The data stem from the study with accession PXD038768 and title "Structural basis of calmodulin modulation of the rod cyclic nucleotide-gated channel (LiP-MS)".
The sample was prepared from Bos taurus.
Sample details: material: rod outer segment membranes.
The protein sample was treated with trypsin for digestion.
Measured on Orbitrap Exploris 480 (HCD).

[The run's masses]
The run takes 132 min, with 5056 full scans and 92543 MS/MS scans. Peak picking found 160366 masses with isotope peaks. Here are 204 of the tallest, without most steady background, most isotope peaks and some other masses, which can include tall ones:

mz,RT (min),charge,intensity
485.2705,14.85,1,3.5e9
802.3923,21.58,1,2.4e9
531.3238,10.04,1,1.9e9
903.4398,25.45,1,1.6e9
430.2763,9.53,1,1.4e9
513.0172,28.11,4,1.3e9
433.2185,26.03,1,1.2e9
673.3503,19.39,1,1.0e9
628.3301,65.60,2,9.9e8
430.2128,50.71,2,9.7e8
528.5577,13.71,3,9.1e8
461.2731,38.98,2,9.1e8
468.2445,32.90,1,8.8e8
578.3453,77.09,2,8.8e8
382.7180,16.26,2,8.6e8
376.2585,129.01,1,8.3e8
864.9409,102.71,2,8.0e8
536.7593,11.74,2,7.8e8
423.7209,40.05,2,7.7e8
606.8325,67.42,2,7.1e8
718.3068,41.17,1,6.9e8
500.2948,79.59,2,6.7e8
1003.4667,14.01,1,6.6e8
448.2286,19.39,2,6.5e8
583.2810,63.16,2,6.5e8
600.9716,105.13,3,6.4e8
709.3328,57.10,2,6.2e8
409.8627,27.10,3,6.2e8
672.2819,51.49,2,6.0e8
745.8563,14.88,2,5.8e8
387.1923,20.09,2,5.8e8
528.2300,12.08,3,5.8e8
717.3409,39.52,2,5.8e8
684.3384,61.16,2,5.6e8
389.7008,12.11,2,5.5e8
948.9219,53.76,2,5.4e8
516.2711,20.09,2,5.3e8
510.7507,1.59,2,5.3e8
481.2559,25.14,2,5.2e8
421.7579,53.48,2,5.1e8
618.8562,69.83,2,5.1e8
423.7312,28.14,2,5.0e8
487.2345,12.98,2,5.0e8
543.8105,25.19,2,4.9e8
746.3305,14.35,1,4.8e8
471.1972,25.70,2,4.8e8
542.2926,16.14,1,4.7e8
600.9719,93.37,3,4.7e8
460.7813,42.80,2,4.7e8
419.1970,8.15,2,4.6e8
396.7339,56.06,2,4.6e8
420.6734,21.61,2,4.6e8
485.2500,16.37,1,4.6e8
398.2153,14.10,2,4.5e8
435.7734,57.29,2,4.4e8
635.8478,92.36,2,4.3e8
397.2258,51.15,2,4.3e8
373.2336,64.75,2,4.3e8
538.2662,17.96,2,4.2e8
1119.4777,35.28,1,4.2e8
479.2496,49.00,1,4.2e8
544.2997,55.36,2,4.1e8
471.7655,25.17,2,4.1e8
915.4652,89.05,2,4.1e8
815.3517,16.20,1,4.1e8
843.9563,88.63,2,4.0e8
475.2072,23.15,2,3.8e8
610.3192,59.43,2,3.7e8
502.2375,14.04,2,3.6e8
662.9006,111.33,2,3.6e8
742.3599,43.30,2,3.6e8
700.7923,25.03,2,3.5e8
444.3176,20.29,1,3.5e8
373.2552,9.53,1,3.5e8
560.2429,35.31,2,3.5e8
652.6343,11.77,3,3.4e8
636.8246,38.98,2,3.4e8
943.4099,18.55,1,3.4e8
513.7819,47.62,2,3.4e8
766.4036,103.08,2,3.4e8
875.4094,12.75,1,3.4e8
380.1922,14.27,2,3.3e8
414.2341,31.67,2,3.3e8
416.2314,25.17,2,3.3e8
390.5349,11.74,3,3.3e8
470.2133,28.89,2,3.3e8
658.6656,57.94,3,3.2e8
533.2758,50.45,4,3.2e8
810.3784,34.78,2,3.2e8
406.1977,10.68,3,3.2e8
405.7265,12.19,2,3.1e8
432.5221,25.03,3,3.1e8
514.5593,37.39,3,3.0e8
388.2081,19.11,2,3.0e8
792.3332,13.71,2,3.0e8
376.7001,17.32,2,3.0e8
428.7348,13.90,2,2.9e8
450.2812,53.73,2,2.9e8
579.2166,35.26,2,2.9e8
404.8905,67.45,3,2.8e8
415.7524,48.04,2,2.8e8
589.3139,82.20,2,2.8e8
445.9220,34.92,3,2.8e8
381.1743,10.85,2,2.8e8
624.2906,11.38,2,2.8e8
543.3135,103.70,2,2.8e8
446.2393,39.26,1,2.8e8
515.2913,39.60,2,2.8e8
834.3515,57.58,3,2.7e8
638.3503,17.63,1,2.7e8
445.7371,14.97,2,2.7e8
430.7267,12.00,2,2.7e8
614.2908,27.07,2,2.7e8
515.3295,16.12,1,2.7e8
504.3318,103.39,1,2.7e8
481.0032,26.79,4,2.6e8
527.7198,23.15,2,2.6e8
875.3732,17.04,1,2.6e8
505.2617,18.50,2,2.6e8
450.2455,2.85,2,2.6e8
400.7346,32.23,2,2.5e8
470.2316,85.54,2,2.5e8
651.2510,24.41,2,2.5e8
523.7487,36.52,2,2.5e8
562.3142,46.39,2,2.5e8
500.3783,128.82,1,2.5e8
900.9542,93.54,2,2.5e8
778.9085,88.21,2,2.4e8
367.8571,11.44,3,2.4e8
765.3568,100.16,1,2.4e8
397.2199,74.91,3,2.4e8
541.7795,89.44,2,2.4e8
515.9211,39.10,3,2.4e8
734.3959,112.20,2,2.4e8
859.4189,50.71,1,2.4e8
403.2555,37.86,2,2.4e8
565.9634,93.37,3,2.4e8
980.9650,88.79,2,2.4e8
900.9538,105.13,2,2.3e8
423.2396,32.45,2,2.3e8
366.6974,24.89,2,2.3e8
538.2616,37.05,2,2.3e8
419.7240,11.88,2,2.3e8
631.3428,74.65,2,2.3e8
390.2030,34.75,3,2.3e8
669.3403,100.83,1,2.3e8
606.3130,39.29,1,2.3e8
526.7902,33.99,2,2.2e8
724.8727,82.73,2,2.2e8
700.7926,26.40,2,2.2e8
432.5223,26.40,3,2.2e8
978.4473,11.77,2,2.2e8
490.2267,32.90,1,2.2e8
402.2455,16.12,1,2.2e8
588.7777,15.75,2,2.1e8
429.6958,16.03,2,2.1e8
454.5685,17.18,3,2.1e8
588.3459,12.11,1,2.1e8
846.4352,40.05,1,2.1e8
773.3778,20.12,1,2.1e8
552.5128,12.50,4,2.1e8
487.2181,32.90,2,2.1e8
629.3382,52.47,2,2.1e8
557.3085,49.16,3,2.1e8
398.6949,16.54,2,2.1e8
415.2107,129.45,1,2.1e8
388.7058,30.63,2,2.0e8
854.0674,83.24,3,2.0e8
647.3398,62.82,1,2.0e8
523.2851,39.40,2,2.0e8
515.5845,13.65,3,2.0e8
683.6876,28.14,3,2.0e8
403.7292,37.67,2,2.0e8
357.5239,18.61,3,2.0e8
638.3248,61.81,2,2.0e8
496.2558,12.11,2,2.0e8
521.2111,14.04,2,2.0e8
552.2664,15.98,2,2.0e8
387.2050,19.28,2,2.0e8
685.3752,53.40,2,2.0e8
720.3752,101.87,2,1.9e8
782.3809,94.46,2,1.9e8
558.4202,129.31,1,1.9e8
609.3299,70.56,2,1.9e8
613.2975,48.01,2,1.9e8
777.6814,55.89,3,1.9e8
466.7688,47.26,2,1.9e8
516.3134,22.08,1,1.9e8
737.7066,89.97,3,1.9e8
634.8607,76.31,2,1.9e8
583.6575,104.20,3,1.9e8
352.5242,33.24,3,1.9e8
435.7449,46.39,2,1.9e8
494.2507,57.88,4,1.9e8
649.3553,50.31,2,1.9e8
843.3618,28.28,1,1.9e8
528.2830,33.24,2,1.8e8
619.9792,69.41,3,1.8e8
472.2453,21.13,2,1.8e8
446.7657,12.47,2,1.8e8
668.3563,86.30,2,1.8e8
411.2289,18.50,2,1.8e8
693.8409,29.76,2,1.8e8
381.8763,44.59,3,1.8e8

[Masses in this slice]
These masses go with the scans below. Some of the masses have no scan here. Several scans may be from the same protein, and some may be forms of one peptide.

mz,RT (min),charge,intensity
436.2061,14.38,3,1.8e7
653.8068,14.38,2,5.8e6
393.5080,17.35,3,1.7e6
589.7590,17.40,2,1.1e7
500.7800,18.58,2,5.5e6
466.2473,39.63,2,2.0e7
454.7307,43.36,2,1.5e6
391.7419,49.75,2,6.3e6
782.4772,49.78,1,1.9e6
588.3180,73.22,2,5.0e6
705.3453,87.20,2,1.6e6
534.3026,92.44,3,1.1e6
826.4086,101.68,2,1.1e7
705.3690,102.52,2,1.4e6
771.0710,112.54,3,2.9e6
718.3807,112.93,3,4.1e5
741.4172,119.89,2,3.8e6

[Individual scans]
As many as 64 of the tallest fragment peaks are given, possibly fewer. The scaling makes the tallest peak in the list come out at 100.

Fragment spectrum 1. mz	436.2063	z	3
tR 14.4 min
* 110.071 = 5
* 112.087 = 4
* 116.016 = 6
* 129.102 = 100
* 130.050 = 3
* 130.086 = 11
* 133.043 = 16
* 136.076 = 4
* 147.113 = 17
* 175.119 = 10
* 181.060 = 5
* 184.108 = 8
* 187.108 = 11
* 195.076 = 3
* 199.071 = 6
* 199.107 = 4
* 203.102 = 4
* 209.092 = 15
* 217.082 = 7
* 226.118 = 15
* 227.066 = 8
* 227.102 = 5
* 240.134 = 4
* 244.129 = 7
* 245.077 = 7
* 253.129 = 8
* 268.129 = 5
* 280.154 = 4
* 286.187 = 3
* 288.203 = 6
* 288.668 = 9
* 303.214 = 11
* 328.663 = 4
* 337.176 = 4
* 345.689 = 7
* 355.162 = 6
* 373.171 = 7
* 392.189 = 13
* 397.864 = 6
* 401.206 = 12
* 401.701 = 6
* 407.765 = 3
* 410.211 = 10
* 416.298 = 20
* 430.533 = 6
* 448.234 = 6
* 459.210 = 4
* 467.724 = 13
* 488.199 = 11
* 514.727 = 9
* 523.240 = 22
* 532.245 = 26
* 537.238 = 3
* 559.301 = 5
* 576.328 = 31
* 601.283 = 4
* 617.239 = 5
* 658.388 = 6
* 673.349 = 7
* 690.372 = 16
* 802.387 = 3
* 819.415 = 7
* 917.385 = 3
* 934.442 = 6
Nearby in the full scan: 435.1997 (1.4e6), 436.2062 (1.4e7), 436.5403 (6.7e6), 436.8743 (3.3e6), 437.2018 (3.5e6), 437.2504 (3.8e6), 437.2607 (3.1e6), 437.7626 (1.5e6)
What each peak is:
- 147.11: y1
- 303.21: y2
- 416.30: y3
- 576.33: y4
- 288.67: y4²⁺
- 690.37: y5
- 345.69: y5²⁺
- 819.42: y6
- 410.21: y6²⁺
- 934.44: y7
- 467.72: y7²⁺
- 532.25: y8²⁺
- 397.86: y9³⁺
- 244.13: b2
- 373.17: b3
- 488.20: b4
- 617.24: b5
- 129.10: y1-H2O
- 130.09: y1-NH3
- 286.19: y2-NH3
- 559.30: y4-NH3
- 280.15: y4-NH3²⁺
- 673.35: y5-NH3
- 337.18: y5-NH3²⁺
- 802.39: y6-NH3
- 401.21: y6-H2O²⁺
- 401.70: y6-NH3²⁺
- 459.21: y7-NH3²⁺
- 523.24: y8-H2O²⁺
- 226.12: b2-H2O
- 227.10: b2-NH3
- 355.16: b3-H2O
- 430.53: precursor-NH3³⁺
- 217.08: internal-ED-CO
- 227.07: internal-ED-H2O
- 245.08: internal-ED
- 112.09: immonium R-NH3
- 133.04: immonium C(cam)
Interpretation: DKEDENC(cam)LRK (confidence 0.99)
From: Phosducin (PDC, P19632)

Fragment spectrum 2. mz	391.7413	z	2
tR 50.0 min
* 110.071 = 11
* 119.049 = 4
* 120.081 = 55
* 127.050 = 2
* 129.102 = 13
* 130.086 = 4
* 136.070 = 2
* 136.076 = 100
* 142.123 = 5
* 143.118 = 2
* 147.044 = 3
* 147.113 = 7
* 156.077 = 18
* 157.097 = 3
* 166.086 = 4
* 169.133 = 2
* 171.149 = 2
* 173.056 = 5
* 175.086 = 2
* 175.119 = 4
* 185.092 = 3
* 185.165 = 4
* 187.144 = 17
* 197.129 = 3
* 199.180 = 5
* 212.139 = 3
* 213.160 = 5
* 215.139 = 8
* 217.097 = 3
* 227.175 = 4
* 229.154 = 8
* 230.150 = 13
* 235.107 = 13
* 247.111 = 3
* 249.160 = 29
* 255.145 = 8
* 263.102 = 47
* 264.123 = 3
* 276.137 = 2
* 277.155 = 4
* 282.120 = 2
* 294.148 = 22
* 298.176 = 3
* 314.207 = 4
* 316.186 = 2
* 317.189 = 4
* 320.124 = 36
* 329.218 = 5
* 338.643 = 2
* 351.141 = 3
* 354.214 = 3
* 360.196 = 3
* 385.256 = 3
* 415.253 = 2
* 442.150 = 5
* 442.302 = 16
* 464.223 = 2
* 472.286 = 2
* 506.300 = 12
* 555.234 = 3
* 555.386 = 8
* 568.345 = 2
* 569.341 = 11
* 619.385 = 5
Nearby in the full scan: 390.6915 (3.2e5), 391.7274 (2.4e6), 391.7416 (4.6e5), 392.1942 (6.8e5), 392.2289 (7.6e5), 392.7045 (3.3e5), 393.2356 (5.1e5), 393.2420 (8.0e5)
What each peak is:
- 156.08: y1
- 255.15: y2
- 354.21: y3
- 568.35: y5
- 215.14: b2
- 316.19: b3
- 197.13: b2-H2O
- 298.18: b3-H2O
- 187.14: a2
- 110.07: immonium H
Interpretation: ITTIVVH (confidence 0.70)
From: Phosducin (PDC, P19632), if the peptide is right

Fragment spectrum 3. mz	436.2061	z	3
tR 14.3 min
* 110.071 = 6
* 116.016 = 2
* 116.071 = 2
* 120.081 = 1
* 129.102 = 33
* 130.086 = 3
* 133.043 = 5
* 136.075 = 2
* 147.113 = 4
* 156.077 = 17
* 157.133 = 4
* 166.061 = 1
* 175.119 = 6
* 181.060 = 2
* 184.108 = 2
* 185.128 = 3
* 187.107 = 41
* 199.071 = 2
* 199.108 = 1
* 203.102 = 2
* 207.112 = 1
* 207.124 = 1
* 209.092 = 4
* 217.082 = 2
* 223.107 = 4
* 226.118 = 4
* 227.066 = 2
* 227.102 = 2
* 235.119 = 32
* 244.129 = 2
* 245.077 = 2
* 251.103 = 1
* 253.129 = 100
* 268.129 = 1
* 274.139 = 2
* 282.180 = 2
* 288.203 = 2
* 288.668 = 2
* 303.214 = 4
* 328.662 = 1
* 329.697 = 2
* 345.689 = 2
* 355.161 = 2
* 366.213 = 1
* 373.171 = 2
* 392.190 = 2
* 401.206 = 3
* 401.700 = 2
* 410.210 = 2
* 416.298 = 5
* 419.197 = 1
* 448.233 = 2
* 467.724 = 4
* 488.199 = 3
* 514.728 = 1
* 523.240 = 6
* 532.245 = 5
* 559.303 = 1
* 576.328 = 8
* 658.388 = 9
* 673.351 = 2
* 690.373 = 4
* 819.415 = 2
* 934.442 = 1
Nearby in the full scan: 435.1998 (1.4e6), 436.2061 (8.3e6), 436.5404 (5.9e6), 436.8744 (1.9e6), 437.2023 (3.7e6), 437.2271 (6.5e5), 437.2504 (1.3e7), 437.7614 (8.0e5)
The same precursor as scan 1 and at about the same time. Shared peaks include that scan's y4²⁺, y5, y5²⁺, y6, y6²⁺, y7, y7²⁺ and y8²⁺.
What each peak is:
- 147.11: y1
- 303.21: y2
- 416.30: y3
- 576.33: y4
- 288.67: y4²⁺
- 690.37: y5
- 345.69: y5²⁺
- 819.42: y6
- 410.21: y6²⁺
- 934.44: y7
- 467.72: y7²⁺
- 532.25: y8²⁺
- 244.13: b2
- 373.17: b3
- 488.20: b4
- 129.10: y1-H2O
- 130.09: y1-NH3
- 559.30: y4-NH3
- 673.35: y5-NH3
- 401.21: y6-H2O²⁺
- 401.70: y6-NH3²⁺
- 523.24: y8-H2O²⁺
- 226.12: b2-H2O
- 227.10: b2-NH3
- 355.16: b3-H2O
- 133.04: immonium C(cam)
Interpretation: DKEDENC(cam)LRK (confidence 0.99)
From: Phosducin (PDC, P19632)

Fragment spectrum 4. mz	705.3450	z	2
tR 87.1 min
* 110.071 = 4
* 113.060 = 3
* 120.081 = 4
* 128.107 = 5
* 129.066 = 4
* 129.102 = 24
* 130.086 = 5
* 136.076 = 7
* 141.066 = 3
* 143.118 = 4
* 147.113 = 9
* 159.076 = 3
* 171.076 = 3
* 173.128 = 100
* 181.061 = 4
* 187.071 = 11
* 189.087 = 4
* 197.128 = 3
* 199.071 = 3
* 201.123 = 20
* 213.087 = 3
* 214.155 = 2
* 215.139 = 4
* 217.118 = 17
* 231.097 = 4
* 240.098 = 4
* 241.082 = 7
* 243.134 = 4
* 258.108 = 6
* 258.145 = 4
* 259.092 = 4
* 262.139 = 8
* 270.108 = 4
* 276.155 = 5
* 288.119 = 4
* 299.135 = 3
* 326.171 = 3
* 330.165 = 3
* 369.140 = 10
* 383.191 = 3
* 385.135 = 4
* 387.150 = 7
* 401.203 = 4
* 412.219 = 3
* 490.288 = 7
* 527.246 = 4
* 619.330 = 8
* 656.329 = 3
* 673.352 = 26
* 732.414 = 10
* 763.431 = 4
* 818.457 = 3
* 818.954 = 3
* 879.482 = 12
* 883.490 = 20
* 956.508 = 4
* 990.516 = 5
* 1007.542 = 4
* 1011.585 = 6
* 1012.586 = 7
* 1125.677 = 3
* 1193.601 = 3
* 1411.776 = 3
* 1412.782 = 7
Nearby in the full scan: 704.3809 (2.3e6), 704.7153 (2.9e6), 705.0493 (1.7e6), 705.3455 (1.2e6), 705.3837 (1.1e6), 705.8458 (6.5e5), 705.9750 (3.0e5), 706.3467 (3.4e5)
What each peak is:
- 147.11: y1
- 276.16: y2
- 490.29: y4
- 619.33: y5
- 732.41: y6
- 879.48: y7
- 1007.54: y8
- 1193.60: y10
- 129.10: y1-H2O
- 130.09: y1-NH3
- 258.15: y2-H2O
- 990.52: y8-NH3
- 199.07: b2-H2O
- 385.14: b4-H2O
- 189.09: a2
- 120.08: immonium F
Interpretation: ESGEQFLETIEK (confidence 0.99)
From: Phosducin (PDC, P19632)

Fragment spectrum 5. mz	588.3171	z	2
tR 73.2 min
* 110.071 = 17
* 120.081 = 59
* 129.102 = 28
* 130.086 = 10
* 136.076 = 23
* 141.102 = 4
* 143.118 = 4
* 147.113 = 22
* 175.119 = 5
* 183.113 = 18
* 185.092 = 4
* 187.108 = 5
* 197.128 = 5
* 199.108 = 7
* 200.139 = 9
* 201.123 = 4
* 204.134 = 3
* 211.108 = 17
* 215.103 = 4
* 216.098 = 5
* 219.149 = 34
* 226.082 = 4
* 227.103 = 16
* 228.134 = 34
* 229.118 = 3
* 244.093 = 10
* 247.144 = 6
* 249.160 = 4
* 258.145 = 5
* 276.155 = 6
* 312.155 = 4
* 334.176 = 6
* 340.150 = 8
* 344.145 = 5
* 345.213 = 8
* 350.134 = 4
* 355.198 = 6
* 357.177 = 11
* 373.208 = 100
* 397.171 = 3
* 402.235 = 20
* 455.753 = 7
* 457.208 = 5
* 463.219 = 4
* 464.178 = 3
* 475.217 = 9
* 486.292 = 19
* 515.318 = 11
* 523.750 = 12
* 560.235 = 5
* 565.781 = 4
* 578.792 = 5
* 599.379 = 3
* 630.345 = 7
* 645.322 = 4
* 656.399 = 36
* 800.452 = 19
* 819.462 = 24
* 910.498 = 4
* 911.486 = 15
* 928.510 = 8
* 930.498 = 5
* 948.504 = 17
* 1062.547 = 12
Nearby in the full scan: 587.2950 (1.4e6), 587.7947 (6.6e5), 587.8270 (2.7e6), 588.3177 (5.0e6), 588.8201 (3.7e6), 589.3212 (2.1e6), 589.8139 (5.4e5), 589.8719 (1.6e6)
What each peak is:
- 147.11: y1
- 276.16: y2
- 373.21: y3
- 486.29: y4
- 599.38: y5
- 656.40: y6
- 819.46: y7
- 948.50: y8
- 1062.55: y9
- 228.13: b2
- 357.18: b3
- 129.10: y1-H2O
- 130.09: y1-NH3
- 258.15: y2-H2O
- 355.20: y3-H2O
- 930.50: y8-H2O
- 211.11: b2-NH3
- 340.15: b3-NH3
- 560.24: b5-NH3
- 200.14: a2
- 199.11: internal-PE-CO
- 216.10: internal-NE-CO
- 226.08: internal-NE-H2O
- 227.10: internal-PE
- 244.09: internal-NE
- 334.18: internal-YGL
- 350.13: internal-EYG
- 463.22: internal-EYGL
- 464.18: internal-NEYG
- 136.08: immonium Y
Interpretation: LNEYGLLPEK (confidence 0.99)
From: Phosducin (PDC, P19632)

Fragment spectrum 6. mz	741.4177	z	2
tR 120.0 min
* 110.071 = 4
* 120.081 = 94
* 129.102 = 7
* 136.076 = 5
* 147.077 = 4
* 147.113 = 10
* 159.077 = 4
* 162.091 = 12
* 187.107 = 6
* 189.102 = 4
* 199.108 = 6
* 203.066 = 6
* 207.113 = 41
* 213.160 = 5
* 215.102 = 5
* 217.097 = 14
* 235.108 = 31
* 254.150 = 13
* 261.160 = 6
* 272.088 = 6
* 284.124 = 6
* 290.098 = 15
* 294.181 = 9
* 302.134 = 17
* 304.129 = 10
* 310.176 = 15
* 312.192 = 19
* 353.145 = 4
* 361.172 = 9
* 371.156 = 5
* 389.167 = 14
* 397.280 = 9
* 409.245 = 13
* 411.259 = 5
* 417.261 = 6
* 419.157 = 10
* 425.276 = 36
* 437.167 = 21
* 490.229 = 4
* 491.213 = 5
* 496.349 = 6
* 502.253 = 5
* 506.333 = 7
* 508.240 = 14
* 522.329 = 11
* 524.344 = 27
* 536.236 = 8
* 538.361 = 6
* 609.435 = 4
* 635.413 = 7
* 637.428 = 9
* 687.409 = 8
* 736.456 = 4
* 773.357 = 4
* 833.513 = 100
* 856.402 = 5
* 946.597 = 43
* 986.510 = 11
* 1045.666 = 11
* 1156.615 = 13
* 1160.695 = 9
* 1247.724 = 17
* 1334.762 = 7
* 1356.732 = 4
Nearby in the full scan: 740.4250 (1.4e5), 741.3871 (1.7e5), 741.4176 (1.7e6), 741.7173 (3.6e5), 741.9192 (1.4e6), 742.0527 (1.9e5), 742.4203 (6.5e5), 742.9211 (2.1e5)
What each peak is:
- 147.11: y1
- 310.18: y2
- 409.25: y3
- 522.33: y4
- 635.41: y5
- 736.46: y6
- 833.51: y7
- 417.26: y7²⁺
- 946.60: y8
- 1045.67: y9
- 1160.70: y10
- 1247.72: y11
- 1334.76: y12
- 235.11: b2
- 437.17: b4
- 536.24: b5
- 129.10: y1-H2O
- 217.10: b2-H2O
- 304.13: b3-H2O
- 419.16: b4-H2O
- 207.11: a2
- 508.24: a5
- 187.11: internal-DV-CO
- 199.11: internal-PT
- 203.07: internal-SD
- 213.16: internal-VL
- 215.10: internal-DV
- 272.09: internal-SSD-H2O
- 284.12: internal-SDV-H2O
- 290.10: internal-SSD
- 294.18: internal-LPT-H2O
- 302.13: internal-SDV
- 312.19: internal-LPT
- 389.17: internal-SSDV
- 411.26: internal-VLPT
- 425.28: internal-LPTL
- 524.34: internal-PTLLV
- 687.41: internal-PTLLVY
- 120.08: immonium F
- 136.08: immonium Y
Interpretation: FSSDVLPTLLVYK (confidence 0.99)
From: Phosducin (PDC, P19632)

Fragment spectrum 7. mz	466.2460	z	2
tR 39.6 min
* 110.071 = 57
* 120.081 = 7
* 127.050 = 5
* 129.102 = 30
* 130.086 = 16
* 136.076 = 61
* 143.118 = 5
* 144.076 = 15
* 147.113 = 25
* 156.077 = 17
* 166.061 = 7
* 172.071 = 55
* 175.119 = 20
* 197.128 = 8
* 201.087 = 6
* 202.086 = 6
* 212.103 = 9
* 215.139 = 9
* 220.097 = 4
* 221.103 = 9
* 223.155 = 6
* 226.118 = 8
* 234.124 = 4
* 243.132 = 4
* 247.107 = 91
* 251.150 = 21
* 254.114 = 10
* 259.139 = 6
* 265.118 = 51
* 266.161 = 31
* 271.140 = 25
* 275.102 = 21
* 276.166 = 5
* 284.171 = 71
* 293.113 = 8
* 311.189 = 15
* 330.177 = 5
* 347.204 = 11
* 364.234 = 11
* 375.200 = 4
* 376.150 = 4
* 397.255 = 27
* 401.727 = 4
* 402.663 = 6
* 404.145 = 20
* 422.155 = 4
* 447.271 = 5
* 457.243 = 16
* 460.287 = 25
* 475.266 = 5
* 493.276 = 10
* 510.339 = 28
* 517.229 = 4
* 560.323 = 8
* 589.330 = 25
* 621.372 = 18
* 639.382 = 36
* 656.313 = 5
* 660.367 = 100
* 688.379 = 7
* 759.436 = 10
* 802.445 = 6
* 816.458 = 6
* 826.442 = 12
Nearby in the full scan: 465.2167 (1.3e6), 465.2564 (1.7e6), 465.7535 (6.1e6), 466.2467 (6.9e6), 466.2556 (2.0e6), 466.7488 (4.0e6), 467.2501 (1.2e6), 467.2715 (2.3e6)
What each peak is:
- 147.11: y1
- 284.17: y2
- 397.26: y3
- 510.34: y4
- 639.38: y5
- 802.45: y6
- 401.73: y6²⁺
- 293.11: b2
- 422.16: b3
- 129.10: y1-H2O
- 130.09: y1-NH3
- 266.16: y2-H2O
- 621.37: y5-H2O
- 311.19: y5-H2O²⁺
- 275.10: b2-H2O
- 404.15: b3-H2O
- 517.23: b4-H2O
- 265.12: a2
- 457.24: precursor-H2O²⁺
- 215.14: internal-EL-CO
- 223.16: internal-IH-CO
- 243.13: internal-EL
- 251.15: internal-IH
- 364.23: internal-LIH
- 493.28: internal-ELIH
- 110.07: immonium H
- 136.08: immonium Y
Interpretation: EYELIHK (confidence 0.99)
From: Phosducin (PDC, P19632)

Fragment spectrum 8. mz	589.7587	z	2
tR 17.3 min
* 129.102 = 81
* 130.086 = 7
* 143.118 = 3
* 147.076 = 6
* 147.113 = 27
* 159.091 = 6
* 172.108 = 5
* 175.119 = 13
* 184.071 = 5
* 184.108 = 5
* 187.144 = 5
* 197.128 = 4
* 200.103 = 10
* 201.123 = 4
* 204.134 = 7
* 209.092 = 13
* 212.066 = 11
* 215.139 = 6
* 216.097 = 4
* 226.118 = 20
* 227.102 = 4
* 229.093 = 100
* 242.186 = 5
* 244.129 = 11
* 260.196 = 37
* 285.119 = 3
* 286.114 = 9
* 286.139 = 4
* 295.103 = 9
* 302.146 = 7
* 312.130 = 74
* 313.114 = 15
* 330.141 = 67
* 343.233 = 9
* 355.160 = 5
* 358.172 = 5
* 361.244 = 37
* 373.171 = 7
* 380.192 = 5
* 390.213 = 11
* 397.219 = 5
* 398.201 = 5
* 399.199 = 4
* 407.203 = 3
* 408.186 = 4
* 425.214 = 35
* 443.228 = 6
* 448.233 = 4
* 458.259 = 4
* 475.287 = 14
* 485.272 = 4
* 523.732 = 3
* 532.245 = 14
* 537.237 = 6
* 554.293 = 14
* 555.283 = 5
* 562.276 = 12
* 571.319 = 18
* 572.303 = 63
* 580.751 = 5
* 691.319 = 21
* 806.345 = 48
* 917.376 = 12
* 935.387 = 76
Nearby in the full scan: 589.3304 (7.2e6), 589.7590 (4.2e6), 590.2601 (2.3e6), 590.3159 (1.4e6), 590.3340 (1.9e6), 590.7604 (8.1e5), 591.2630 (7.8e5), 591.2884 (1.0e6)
Compared with scan 3, the neutral mass is about 128.09 Da lighter. The peaks in common include scan 3's b2 and b3. Moved by the same mass: that scan's y2 to 175.12 (y1 here), y4 to 448.23 (y3 here), y5 to 562.28 (y4 here), y6 to 691.32 (y5 here), y7 to 806.35 (y6 here).
What each peak is:
- 175.12: y1
- 448.23: y3
- 562.28: y4
- 691.32: y5
- 806.35: y6
- 935.39: y7
- 532.25: y8²⁺
- 244.13: b2
- 373.17: b3
- 917.38: y7-H2O
- 523.73: y8-NH3²⁺
- 226.12: b2-H2O
- 227.10: b2-NH3
- 355.16: b3-H2O
- 580.75: precursor-H2O²⁺
Interpretation: DKEDENC(cam)LR (confidence 0.99)
From: Phosducin (PDC, P19632)

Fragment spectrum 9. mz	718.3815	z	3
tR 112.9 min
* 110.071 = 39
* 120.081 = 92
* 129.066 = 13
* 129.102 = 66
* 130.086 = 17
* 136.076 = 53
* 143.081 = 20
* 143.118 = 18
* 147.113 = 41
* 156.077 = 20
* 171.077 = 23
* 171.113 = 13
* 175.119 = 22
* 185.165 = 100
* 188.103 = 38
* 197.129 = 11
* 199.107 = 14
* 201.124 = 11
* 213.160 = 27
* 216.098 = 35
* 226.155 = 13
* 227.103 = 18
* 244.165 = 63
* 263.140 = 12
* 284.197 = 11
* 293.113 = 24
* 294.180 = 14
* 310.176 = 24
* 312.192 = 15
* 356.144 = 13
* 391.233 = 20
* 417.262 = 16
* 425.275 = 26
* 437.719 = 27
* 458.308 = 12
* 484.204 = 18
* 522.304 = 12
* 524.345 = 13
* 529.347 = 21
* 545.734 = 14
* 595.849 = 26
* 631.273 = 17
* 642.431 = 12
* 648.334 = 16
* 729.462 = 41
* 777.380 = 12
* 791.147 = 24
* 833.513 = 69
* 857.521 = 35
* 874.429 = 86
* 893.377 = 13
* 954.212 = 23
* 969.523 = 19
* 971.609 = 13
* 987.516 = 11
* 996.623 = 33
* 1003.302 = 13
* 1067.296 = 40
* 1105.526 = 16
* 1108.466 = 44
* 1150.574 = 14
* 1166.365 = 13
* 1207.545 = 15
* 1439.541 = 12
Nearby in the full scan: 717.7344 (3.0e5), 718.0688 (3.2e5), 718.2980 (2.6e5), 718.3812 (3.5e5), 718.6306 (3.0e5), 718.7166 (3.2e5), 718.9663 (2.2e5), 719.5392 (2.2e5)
Compared with scan 6, this peptide measures about 671.30 Da heavier. Recurring here: that scan's y1, y2, y7 and y7²⁺. Moved by the same mass: scan 6's b4 to 1108.47 (b11 here), b5 to 1207.55 (b12 here).
What each peak is:
- 147.11: y1
- 310.18: y2
- 833.51: y7
- 417.26: y7²⁺
- 969.52: y18²⁺
- 216.10: b2
- 1108.47: b11
- 1207.55: b12
- 129.10: y1-H2O
- 130.09: y1-NH3
- 391.23: y3-H2O
- 545.73: b11-H2O²⁺
- 188.10: a2
- 294.18: internal-LPT-H2O
- 312.19: internal-LPT
- 425.28: internal-LPTL
- 524.35: internal-PTLLV
- 120.08: immonium F
- 136.08: immonium Y
Interpretation: NTGAGDRFSSDVLPTLLVYK (confidence 0.85)
From: Phosducin (PDC, P19632)

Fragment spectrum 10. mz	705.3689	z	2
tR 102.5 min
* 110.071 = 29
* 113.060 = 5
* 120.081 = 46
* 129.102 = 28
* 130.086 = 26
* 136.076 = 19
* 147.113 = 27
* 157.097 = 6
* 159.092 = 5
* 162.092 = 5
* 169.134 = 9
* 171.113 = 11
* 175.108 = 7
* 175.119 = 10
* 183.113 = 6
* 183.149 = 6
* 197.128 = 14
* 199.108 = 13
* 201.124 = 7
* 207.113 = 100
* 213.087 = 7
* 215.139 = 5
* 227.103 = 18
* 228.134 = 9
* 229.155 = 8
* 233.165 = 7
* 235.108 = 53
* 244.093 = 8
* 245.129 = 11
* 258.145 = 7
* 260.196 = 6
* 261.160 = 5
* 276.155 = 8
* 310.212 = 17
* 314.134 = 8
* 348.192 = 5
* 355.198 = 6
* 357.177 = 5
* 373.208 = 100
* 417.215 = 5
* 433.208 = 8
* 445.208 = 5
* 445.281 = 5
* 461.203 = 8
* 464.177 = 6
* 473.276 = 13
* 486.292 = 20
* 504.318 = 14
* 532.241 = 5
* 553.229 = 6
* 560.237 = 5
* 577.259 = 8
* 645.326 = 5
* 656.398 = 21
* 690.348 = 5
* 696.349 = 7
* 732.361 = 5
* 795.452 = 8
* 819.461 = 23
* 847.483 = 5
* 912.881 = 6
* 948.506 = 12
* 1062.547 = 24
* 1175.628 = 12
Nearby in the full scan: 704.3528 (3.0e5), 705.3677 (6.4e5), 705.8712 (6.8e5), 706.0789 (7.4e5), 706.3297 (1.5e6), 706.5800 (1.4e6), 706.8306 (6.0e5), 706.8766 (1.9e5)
Relative to scan 5, the neutral mass is about 234.10 Da heavier. Shared peaks include scan 5's y1, y2, y3, y4, y6, y7, y8 and y9.
What each peak is:
- 147.11: y1
- 276.16: y2
- 373.21: y3
- 486.29: y4
- 656.40: y6
- 819.46: y7
- 948.51: y8
- 1062.55: y9
- 1175.63: y10
- 235.11: b2
- 348.19: b3
- 129.10: y1-H2O
- 130.09: y1-NH3
- 258.15: y2-H2O
- 355.20: y3-H2O
- 445.21: b4-NH3
- 207.11: a2
- 171.11: internal-GL
- 199.11: internal-PE-CO
- 227.10: internal-PE
- 228.13: internal-LN
- 233.17: internal-FL-CO
- 244.09: internal-NE
- 261.16: internal-FL
- 357.18: internal-LNE
- 464.18: internal-NEYG
- 120.08: immonium F
- 136.08: immonium Y
Interpretation: SFLNEYGLLPEK (confidence 0.99)
From: Phosducin (PDC, P19632)

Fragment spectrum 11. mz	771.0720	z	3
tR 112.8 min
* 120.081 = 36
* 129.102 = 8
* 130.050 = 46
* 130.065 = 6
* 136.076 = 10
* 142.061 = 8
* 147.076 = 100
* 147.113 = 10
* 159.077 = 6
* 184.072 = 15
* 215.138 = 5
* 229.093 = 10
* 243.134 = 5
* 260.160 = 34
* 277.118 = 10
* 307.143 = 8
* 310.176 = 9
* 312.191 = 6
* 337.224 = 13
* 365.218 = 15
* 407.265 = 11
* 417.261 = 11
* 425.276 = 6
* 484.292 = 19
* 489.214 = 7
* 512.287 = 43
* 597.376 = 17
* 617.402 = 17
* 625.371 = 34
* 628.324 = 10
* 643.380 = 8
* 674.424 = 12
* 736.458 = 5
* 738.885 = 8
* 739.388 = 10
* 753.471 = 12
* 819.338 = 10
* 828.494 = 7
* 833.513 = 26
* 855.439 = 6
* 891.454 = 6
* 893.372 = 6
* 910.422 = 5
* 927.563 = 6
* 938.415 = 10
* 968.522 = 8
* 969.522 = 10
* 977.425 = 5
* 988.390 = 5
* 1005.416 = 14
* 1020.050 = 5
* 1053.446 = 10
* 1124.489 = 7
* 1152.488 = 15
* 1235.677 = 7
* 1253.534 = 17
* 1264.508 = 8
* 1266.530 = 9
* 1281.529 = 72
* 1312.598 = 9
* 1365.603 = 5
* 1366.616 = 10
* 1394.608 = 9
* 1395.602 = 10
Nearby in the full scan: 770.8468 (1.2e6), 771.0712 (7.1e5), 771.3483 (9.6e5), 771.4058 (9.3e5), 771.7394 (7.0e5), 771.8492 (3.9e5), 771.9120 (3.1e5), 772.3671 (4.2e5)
Against scan 9, this peptide measures about 158.07 Da heavier. Recurring here: that scan's y1, y2, y7, y7²⁺ and y18²⁺. Shifted by that mass: scan 9's b11 to 1266.53 (b13 here), b12 to 1365.60 (b14 here).
What each peak is:
- 147.11: y1
- 310.18: y2
- 736.46: y6
- 833.51: y7
- 417.26: y7²⁺
- 969.52: y18²⁺
- 1020.05: y19²⁺
- 159.08: b2
- 1266.53: b13
- 1365.60: b14
- 129.10: y1-H2O
- 147.08: y2-NH3²⁺
- 312.19: internal-LPT
- 425.28: internal-LPTL
- 120.08: immonium F
- 136.08: immonium Y
Interpretation: ASNTGAGDRFSSDVLPTLLVYK (confidence 0.90)
From: Phosducin (PDC, P19632)

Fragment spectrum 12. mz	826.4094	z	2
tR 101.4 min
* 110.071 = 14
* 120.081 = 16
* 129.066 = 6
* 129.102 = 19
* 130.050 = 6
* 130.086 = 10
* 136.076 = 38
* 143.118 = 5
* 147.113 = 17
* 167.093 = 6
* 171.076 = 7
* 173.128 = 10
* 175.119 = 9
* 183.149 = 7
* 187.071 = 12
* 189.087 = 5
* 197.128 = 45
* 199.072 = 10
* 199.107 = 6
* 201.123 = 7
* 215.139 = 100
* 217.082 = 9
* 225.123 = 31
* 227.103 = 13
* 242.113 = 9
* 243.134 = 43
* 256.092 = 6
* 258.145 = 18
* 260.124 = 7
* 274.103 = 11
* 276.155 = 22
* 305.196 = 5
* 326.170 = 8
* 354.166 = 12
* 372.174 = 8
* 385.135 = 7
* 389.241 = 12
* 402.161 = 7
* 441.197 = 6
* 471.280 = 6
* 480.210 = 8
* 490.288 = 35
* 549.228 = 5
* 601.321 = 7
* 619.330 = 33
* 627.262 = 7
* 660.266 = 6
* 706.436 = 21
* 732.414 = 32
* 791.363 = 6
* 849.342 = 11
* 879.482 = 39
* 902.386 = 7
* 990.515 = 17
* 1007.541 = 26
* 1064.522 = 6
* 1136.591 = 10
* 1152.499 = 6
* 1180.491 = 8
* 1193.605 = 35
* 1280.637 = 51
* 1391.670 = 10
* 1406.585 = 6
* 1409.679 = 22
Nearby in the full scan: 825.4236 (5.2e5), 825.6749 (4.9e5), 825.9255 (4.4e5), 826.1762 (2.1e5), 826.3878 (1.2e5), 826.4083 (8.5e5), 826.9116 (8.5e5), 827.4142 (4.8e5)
Compared with scan 4, the neutral mass is about 242.13 Da heavier. Shared peaks include that scan's y1, y2, y4, y5, y6, y7, y8 and y10.
What each peak is:
- 147.11: y1
- 276.16: y2
- 389.24: y3
- 490.29: y4
- 619.33: y5
- 732.41: y6
- 879.48: y7
- 1007.54: y8
- 1136.59: y9
- 1193.61: y10
- 1280.64: y11
- 1409.68: y12
- 243.13: b2
- 372.17: b3
- 129.10: y1-H2O
- 130.09: y1-NH3
- 258.15: y2-H2O
- 601.32: y5-H2O
- 990.52: y8-NH3
- 1391.67: y12-H2O
- 225.12: b2-H2O
- 354.17: b3-H2O
- 441.20: b4-H2O
- 627.26: b6-H2O
- 902.39: b8-H2O
- 215.14: a2
- 187.07: internal-GE
- 189.09: internal-ES-CO
- 199.07: internal-ES-H2O
- 217.08: internal-ES
- 256.09: internal-ESG-H2O
- 274.10: internal-ESG
- 402.16: internal-SGEQ
- 120.08: immonium F
Interpretation: ELESGEQFLETIEK (confidence 0.99)
From: Phosducin (PDC, P19632)

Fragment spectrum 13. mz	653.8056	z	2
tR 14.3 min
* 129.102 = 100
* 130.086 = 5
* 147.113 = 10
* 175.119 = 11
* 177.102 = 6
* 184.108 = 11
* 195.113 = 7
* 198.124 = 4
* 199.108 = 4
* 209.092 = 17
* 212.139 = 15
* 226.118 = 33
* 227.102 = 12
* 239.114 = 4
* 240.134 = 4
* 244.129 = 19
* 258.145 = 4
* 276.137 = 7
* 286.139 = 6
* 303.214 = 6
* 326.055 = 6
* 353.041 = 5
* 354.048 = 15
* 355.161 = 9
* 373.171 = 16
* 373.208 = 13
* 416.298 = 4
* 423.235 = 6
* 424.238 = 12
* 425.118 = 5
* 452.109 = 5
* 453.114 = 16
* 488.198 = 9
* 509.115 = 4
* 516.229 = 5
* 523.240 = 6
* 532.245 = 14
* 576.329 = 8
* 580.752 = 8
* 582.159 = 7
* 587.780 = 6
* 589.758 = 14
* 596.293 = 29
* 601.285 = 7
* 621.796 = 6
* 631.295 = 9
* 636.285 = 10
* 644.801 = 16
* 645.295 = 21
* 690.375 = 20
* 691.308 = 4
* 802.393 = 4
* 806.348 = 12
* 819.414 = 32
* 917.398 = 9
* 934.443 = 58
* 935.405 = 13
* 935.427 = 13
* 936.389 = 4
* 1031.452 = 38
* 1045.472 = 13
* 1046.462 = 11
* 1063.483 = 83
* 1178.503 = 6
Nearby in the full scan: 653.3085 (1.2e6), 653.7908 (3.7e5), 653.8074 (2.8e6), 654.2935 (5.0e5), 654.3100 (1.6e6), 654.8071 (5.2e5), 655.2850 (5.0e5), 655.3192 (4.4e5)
Same neutral mass as scan 3, at another charge and at about the same time. The peaks in common include scan 3's y1, y2, y3, y4, y5, y6, y7 and y8²⁺.
What each peak is:
- 147.11: y1
- 303.21: y2
- 416.30: y3
- 576.33: y4
- 690.38: y5
- 819.41: y6
- 934.44: y7
- 1063.48: y8
- 532.25: y8²⁺
- 596.29: y9²⁺
- 244.13: b2
- 373.17: b3
- 488.20: b4
- 580.75: b9²⁺
- 129.10: y1-H2O
- 130.09: y1-NH3
- 802.39: y6-NH3
- 1045.47: y8-H2O
- 1046.46: y8-NH3
- 523.24: y8-H2O²⁺
- 587.78: y9-NH3²⁺
- 226.12: b2-H2O
- 227.10: b2-NH3
- 355.16: b3-H2O
- 644.80: precursor-H2O²⁺
- 645.30: precursor-NH3²⁺
- 240.13: internal-KE-H2O
- 258.15: internal-KE
Interpretation: DKEDENC(cam)LRK (confidence 0.99)
From: Phosducin (PDC, P19632)

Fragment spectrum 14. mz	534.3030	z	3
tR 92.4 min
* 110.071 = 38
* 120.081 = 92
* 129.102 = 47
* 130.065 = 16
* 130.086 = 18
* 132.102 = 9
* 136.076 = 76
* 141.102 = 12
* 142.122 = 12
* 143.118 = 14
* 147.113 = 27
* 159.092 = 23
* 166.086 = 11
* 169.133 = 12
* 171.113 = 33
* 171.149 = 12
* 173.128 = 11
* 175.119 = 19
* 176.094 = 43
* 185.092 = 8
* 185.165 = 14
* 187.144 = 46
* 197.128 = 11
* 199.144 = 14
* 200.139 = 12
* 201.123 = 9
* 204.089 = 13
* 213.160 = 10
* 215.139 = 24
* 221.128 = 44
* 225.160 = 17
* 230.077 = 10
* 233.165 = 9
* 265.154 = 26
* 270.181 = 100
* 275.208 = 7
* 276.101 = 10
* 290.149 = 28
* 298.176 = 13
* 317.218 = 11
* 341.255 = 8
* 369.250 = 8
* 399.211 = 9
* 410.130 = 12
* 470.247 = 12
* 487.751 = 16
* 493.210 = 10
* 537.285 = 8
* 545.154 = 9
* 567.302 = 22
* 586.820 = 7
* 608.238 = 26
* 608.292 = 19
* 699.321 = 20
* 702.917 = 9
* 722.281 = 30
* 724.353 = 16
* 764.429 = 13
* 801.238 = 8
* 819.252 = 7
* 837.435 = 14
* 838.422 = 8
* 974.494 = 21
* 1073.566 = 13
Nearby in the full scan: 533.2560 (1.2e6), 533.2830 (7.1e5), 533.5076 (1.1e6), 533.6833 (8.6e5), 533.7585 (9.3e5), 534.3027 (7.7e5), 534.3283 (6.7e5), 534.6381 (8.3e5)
What each peak is:
- 147.11: y1
- 317.22: y3
- 724.35: y6
- 837.44: y7
- 974.49: y8
- 487.75: y8²⁺
- 1073.57: y9
- 537.29: y9²⁺
- 586.82: y10²⁺
- 215.14: b2
- 129.10: y1-H2O
- 130.09: y1-NH3
- 197.13: b2-H2O
- 298.18: b3-H2O
- 187.14: a2
- 110.07: immonium H
- 136.08: immonium Y
Interpretation: ITTIVVHIYEDGIK (confidence 0.99)
From: Phosducin (PDC, P19632)

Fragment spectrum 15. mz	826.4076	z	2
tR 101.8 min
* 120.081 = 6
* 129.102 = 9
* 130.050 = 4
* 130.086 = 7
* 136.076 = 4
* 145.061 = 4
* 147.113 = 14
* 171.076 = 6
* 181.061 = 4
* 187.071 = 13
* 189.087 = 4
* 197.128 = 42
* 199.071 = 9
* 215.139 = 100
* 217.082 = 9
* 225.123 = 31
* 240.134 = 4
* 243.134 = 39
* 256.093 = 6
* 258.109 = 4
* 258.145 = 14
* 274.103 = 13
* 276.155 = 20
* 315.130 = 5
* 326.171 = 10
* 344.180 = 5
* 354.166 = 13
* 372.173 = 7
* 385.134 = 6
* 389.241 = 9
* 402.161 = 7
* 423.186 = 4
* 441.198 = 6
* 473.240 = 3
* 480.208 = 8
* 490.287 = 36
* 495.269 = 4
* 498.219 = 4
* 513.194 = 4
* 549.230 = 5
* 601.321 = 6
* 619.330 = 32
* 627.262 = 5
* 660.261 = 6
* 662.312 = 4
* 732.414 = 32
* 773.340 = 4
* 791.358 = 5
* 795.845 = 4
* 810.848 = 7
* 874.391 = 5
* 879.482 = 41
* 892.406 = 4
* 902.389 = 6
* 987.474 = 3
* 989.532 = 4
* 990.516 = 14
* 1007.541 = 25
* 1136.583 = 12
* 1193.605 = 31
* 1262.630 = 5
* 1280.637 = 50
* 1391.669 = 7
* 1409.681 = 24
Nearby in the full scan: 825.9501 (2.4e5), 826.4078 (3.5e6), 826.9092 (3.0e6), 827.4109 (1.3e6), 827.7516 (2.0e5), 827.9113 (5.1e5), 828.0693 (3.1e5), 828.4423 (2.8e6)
Same precursor as scan 12 and at about the same time. The peaks in common include scan 12's y5, y6, y7, y8, y9, y10, y11 and y12.
What each peak is:
- 147.11: y1
- 276.16: y2
- 389.24: y3
- 490.29: y4
- 619.33: y5
- 732.41: y6
- 879.48: y7
- 1007.54: y8
- 1136.58: y9
- 1193.61: y10
- 1280.64: y11
- 1409.68: y12
- 243.13: b2
- 372.17: b3
- 129.10: y1-H2O
- 130.09: y1-NH3
- 258.15: y2-H2O
- 601.32: y5-H2O
- 989.53: y8-H2O
- 990.52: y8-NH3
- 495.27: y8-H2O²⁺
- 1262.63: y11-H2O
- 1391.67: y12-H2O
- 225.12: b2-H2O
- 354.17: b3-H2O
- 441.20: b4-H2O
- 498.22: b5-H2O
- 627.26: b6-H2O
- 902.39: b8-H2O
- 215.14: a2
- 344.18: a3
- 145.06: internal-SG
- 187.07: internal-GE
- 189.09: internal-ES-CO
- 199.07: internal-ES-H2O
- 217.08: internal-ES
- 256.09: internal-ESG-H2O
- 258.11: internal-EQ
- 274.10: internal-ESG
- 315.13: internal-GEQ
- 402.16: internal-SGEQ
- 120.08: immonium F
Interpretation: ELESGEQFLETIEK (confidence 0.99)
From: Phosducin (PDC, P19632)

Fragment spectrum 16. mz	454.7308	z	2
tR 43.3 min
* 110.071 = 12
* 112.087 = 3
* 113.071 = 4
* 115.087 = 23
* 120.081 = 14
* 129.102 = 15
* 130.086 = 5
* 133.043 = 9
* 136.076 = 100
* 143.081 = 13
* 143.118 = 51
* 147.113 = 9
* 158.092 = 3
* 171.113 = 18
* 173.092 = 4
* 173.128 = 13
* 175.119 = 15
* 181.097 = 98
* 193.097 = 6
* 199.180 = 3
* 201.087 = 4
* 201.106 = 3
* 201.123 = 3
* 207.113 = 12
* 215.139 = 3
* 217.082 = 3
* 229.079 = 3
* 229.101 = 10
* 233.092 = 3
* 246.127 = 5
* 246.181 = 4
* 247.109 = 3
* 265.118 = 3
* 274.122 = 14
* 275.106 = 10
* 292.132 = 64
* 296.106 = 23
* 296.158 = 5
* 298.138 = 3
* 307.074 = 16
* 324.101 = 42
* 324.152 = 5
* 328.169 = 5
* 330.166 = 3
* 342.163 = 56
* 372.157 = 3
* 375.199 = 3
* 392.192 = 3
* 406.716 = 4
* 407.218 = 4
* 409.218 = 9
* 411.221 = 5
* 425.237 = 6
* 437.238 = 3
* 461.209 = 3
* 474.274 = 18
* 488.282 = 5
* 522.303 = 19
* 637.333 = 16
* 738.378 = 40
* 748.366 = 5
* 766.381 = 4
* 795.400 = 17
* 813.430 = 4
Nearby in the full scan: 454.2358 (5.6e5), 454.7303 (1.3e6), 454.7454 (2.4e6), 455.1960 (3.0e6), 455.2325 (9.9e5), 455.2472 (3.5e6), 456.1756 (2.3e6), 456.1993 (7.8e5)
What each peak is:
- 147.11: y1
- 246.18: y2
- 474.27: y4
- 637.33: y5
- 766.38: y6
- 143.08: b2
- 129.10: y1-H2O
- 130.09: y1-NH3
- 748.37: y6-H2O
- 115.09: a2
- 328.17: internal-PMV
- 136.08: immonium Y
Interpretation: AAEYPMVK (confidence 0.80)
From: Phosducin (PDC, P19632), if the peptide is right

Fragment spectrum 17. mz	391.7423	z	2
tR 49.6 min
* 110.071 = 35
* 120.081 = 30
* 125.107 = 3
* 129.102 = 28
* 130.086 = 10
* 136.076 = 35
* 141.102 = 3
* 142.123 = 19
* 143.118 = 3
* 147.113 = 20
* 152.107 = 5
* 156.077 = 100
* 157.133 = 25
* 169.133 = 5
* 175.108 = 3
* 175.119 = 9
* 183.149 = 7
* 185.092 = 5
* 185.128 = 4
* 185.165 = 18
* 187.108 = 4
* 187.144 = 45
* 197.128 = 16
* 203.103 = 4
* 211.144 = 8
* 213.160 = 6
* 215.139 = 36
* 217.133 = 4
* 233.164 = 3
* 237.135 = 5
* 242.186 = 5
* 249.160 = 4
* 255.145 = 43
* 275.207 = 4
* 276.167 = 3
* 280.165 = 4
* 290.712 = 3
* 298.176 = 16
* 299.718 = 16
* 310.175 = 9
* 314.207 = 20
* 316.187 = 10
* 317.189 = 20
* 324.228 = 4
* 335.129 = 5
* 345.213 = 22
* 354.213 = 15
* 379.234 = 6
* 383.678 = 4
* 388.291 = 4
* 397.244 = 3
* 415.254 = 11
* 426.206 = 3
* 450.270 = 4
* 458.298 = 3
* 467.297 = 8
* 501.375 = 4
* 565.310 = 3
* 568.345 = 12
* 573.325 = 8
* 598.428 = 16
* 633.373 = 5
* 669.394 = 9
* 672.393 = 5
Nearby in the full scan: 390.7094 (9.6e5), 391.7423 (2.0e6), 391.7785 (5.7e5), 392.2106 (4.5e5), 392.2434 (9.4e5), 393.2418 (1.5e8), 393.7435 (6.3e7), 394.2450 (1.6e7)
Relative to scan 14, this peptide measures about 818.42 Da lighter. The peaks in common include scan 14's b2. Shifted by that mass: scan 14's y8 to 156.08 (y1 here), y9 to 255.15 (y2 here).
What each peak is:
- 156.08: y1
- 255.15: y2
- 354.21: y3
- 467.30: y4
- 568.35: y5
- 669.39: y6
- 215.14: b2
- 316.19: b3
- 237.14: y2-H2O
- 197.13: b2-H2O
- 298.18: b3-H2O
- 187.14: a2
- 175.11: internal-TT-CO
- 185.09: internal-TT-H2O
- 185.17: internal-IV-CO
- 203.10: internal-TT
- 213.16: internal-IV
- 314.21: internal-TIV
- 415.25: internal-TTIV
- 110.07: immonium H
Interpretation: ITTIVVH (confidence 0.99)
From: Phosducin (PDC, P19632)

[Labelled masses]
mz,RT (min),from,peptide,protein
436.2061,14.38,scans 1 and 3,DKEDENC(cam)LRK,PDC
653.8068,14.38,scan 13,DKEDENC(cam)LRK,PDC
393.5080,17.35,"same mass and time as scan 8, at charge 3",DKEDENC(cam)LR,PDC
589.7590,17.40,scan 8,DKEDENC(cam)LR,PDC
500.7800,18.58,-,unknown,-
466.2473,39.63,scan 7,EYELIHK,PDC
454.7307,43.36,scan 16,AAEYPMVK (uncertain),"PDC, if the peptide is right"
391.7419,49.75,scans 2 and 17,ITTIVVH,PDC
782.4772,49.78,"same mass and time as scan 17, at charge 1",ITTIVVH,PDC
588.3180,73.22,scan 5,LNEYGLLPEK,PDC
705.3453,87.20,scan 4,ESGEQFLETIEK,PDC
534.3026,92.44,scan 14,ITTIVVHIYEDGIK,PDC
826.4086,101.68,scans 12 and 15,ELESGEQFLETIEK,PDC
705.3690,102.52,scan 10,SFLNEYGLLPEK,PDC
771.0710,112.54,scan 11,ASNTGAGDRFSSDVLPTLLVYK,PDC
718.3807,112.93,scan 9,NTGAGDRFSSDVLPTLLVYK,PDC
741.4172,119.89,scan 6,FSSDVLPTLLVYK,PDC

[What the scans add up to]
- Scans 1, 3, 4, 5, 6, 7, 8, 9, 10, 11, 12, 13, 14, 15 and 17: 12 peptides of Phosducin (PDC, P19632). These scans cover residues 76-92, 116-129, 133-146, 172-193 and 219-230 of its 245 residues. Scans 2 and 16 may belong here too.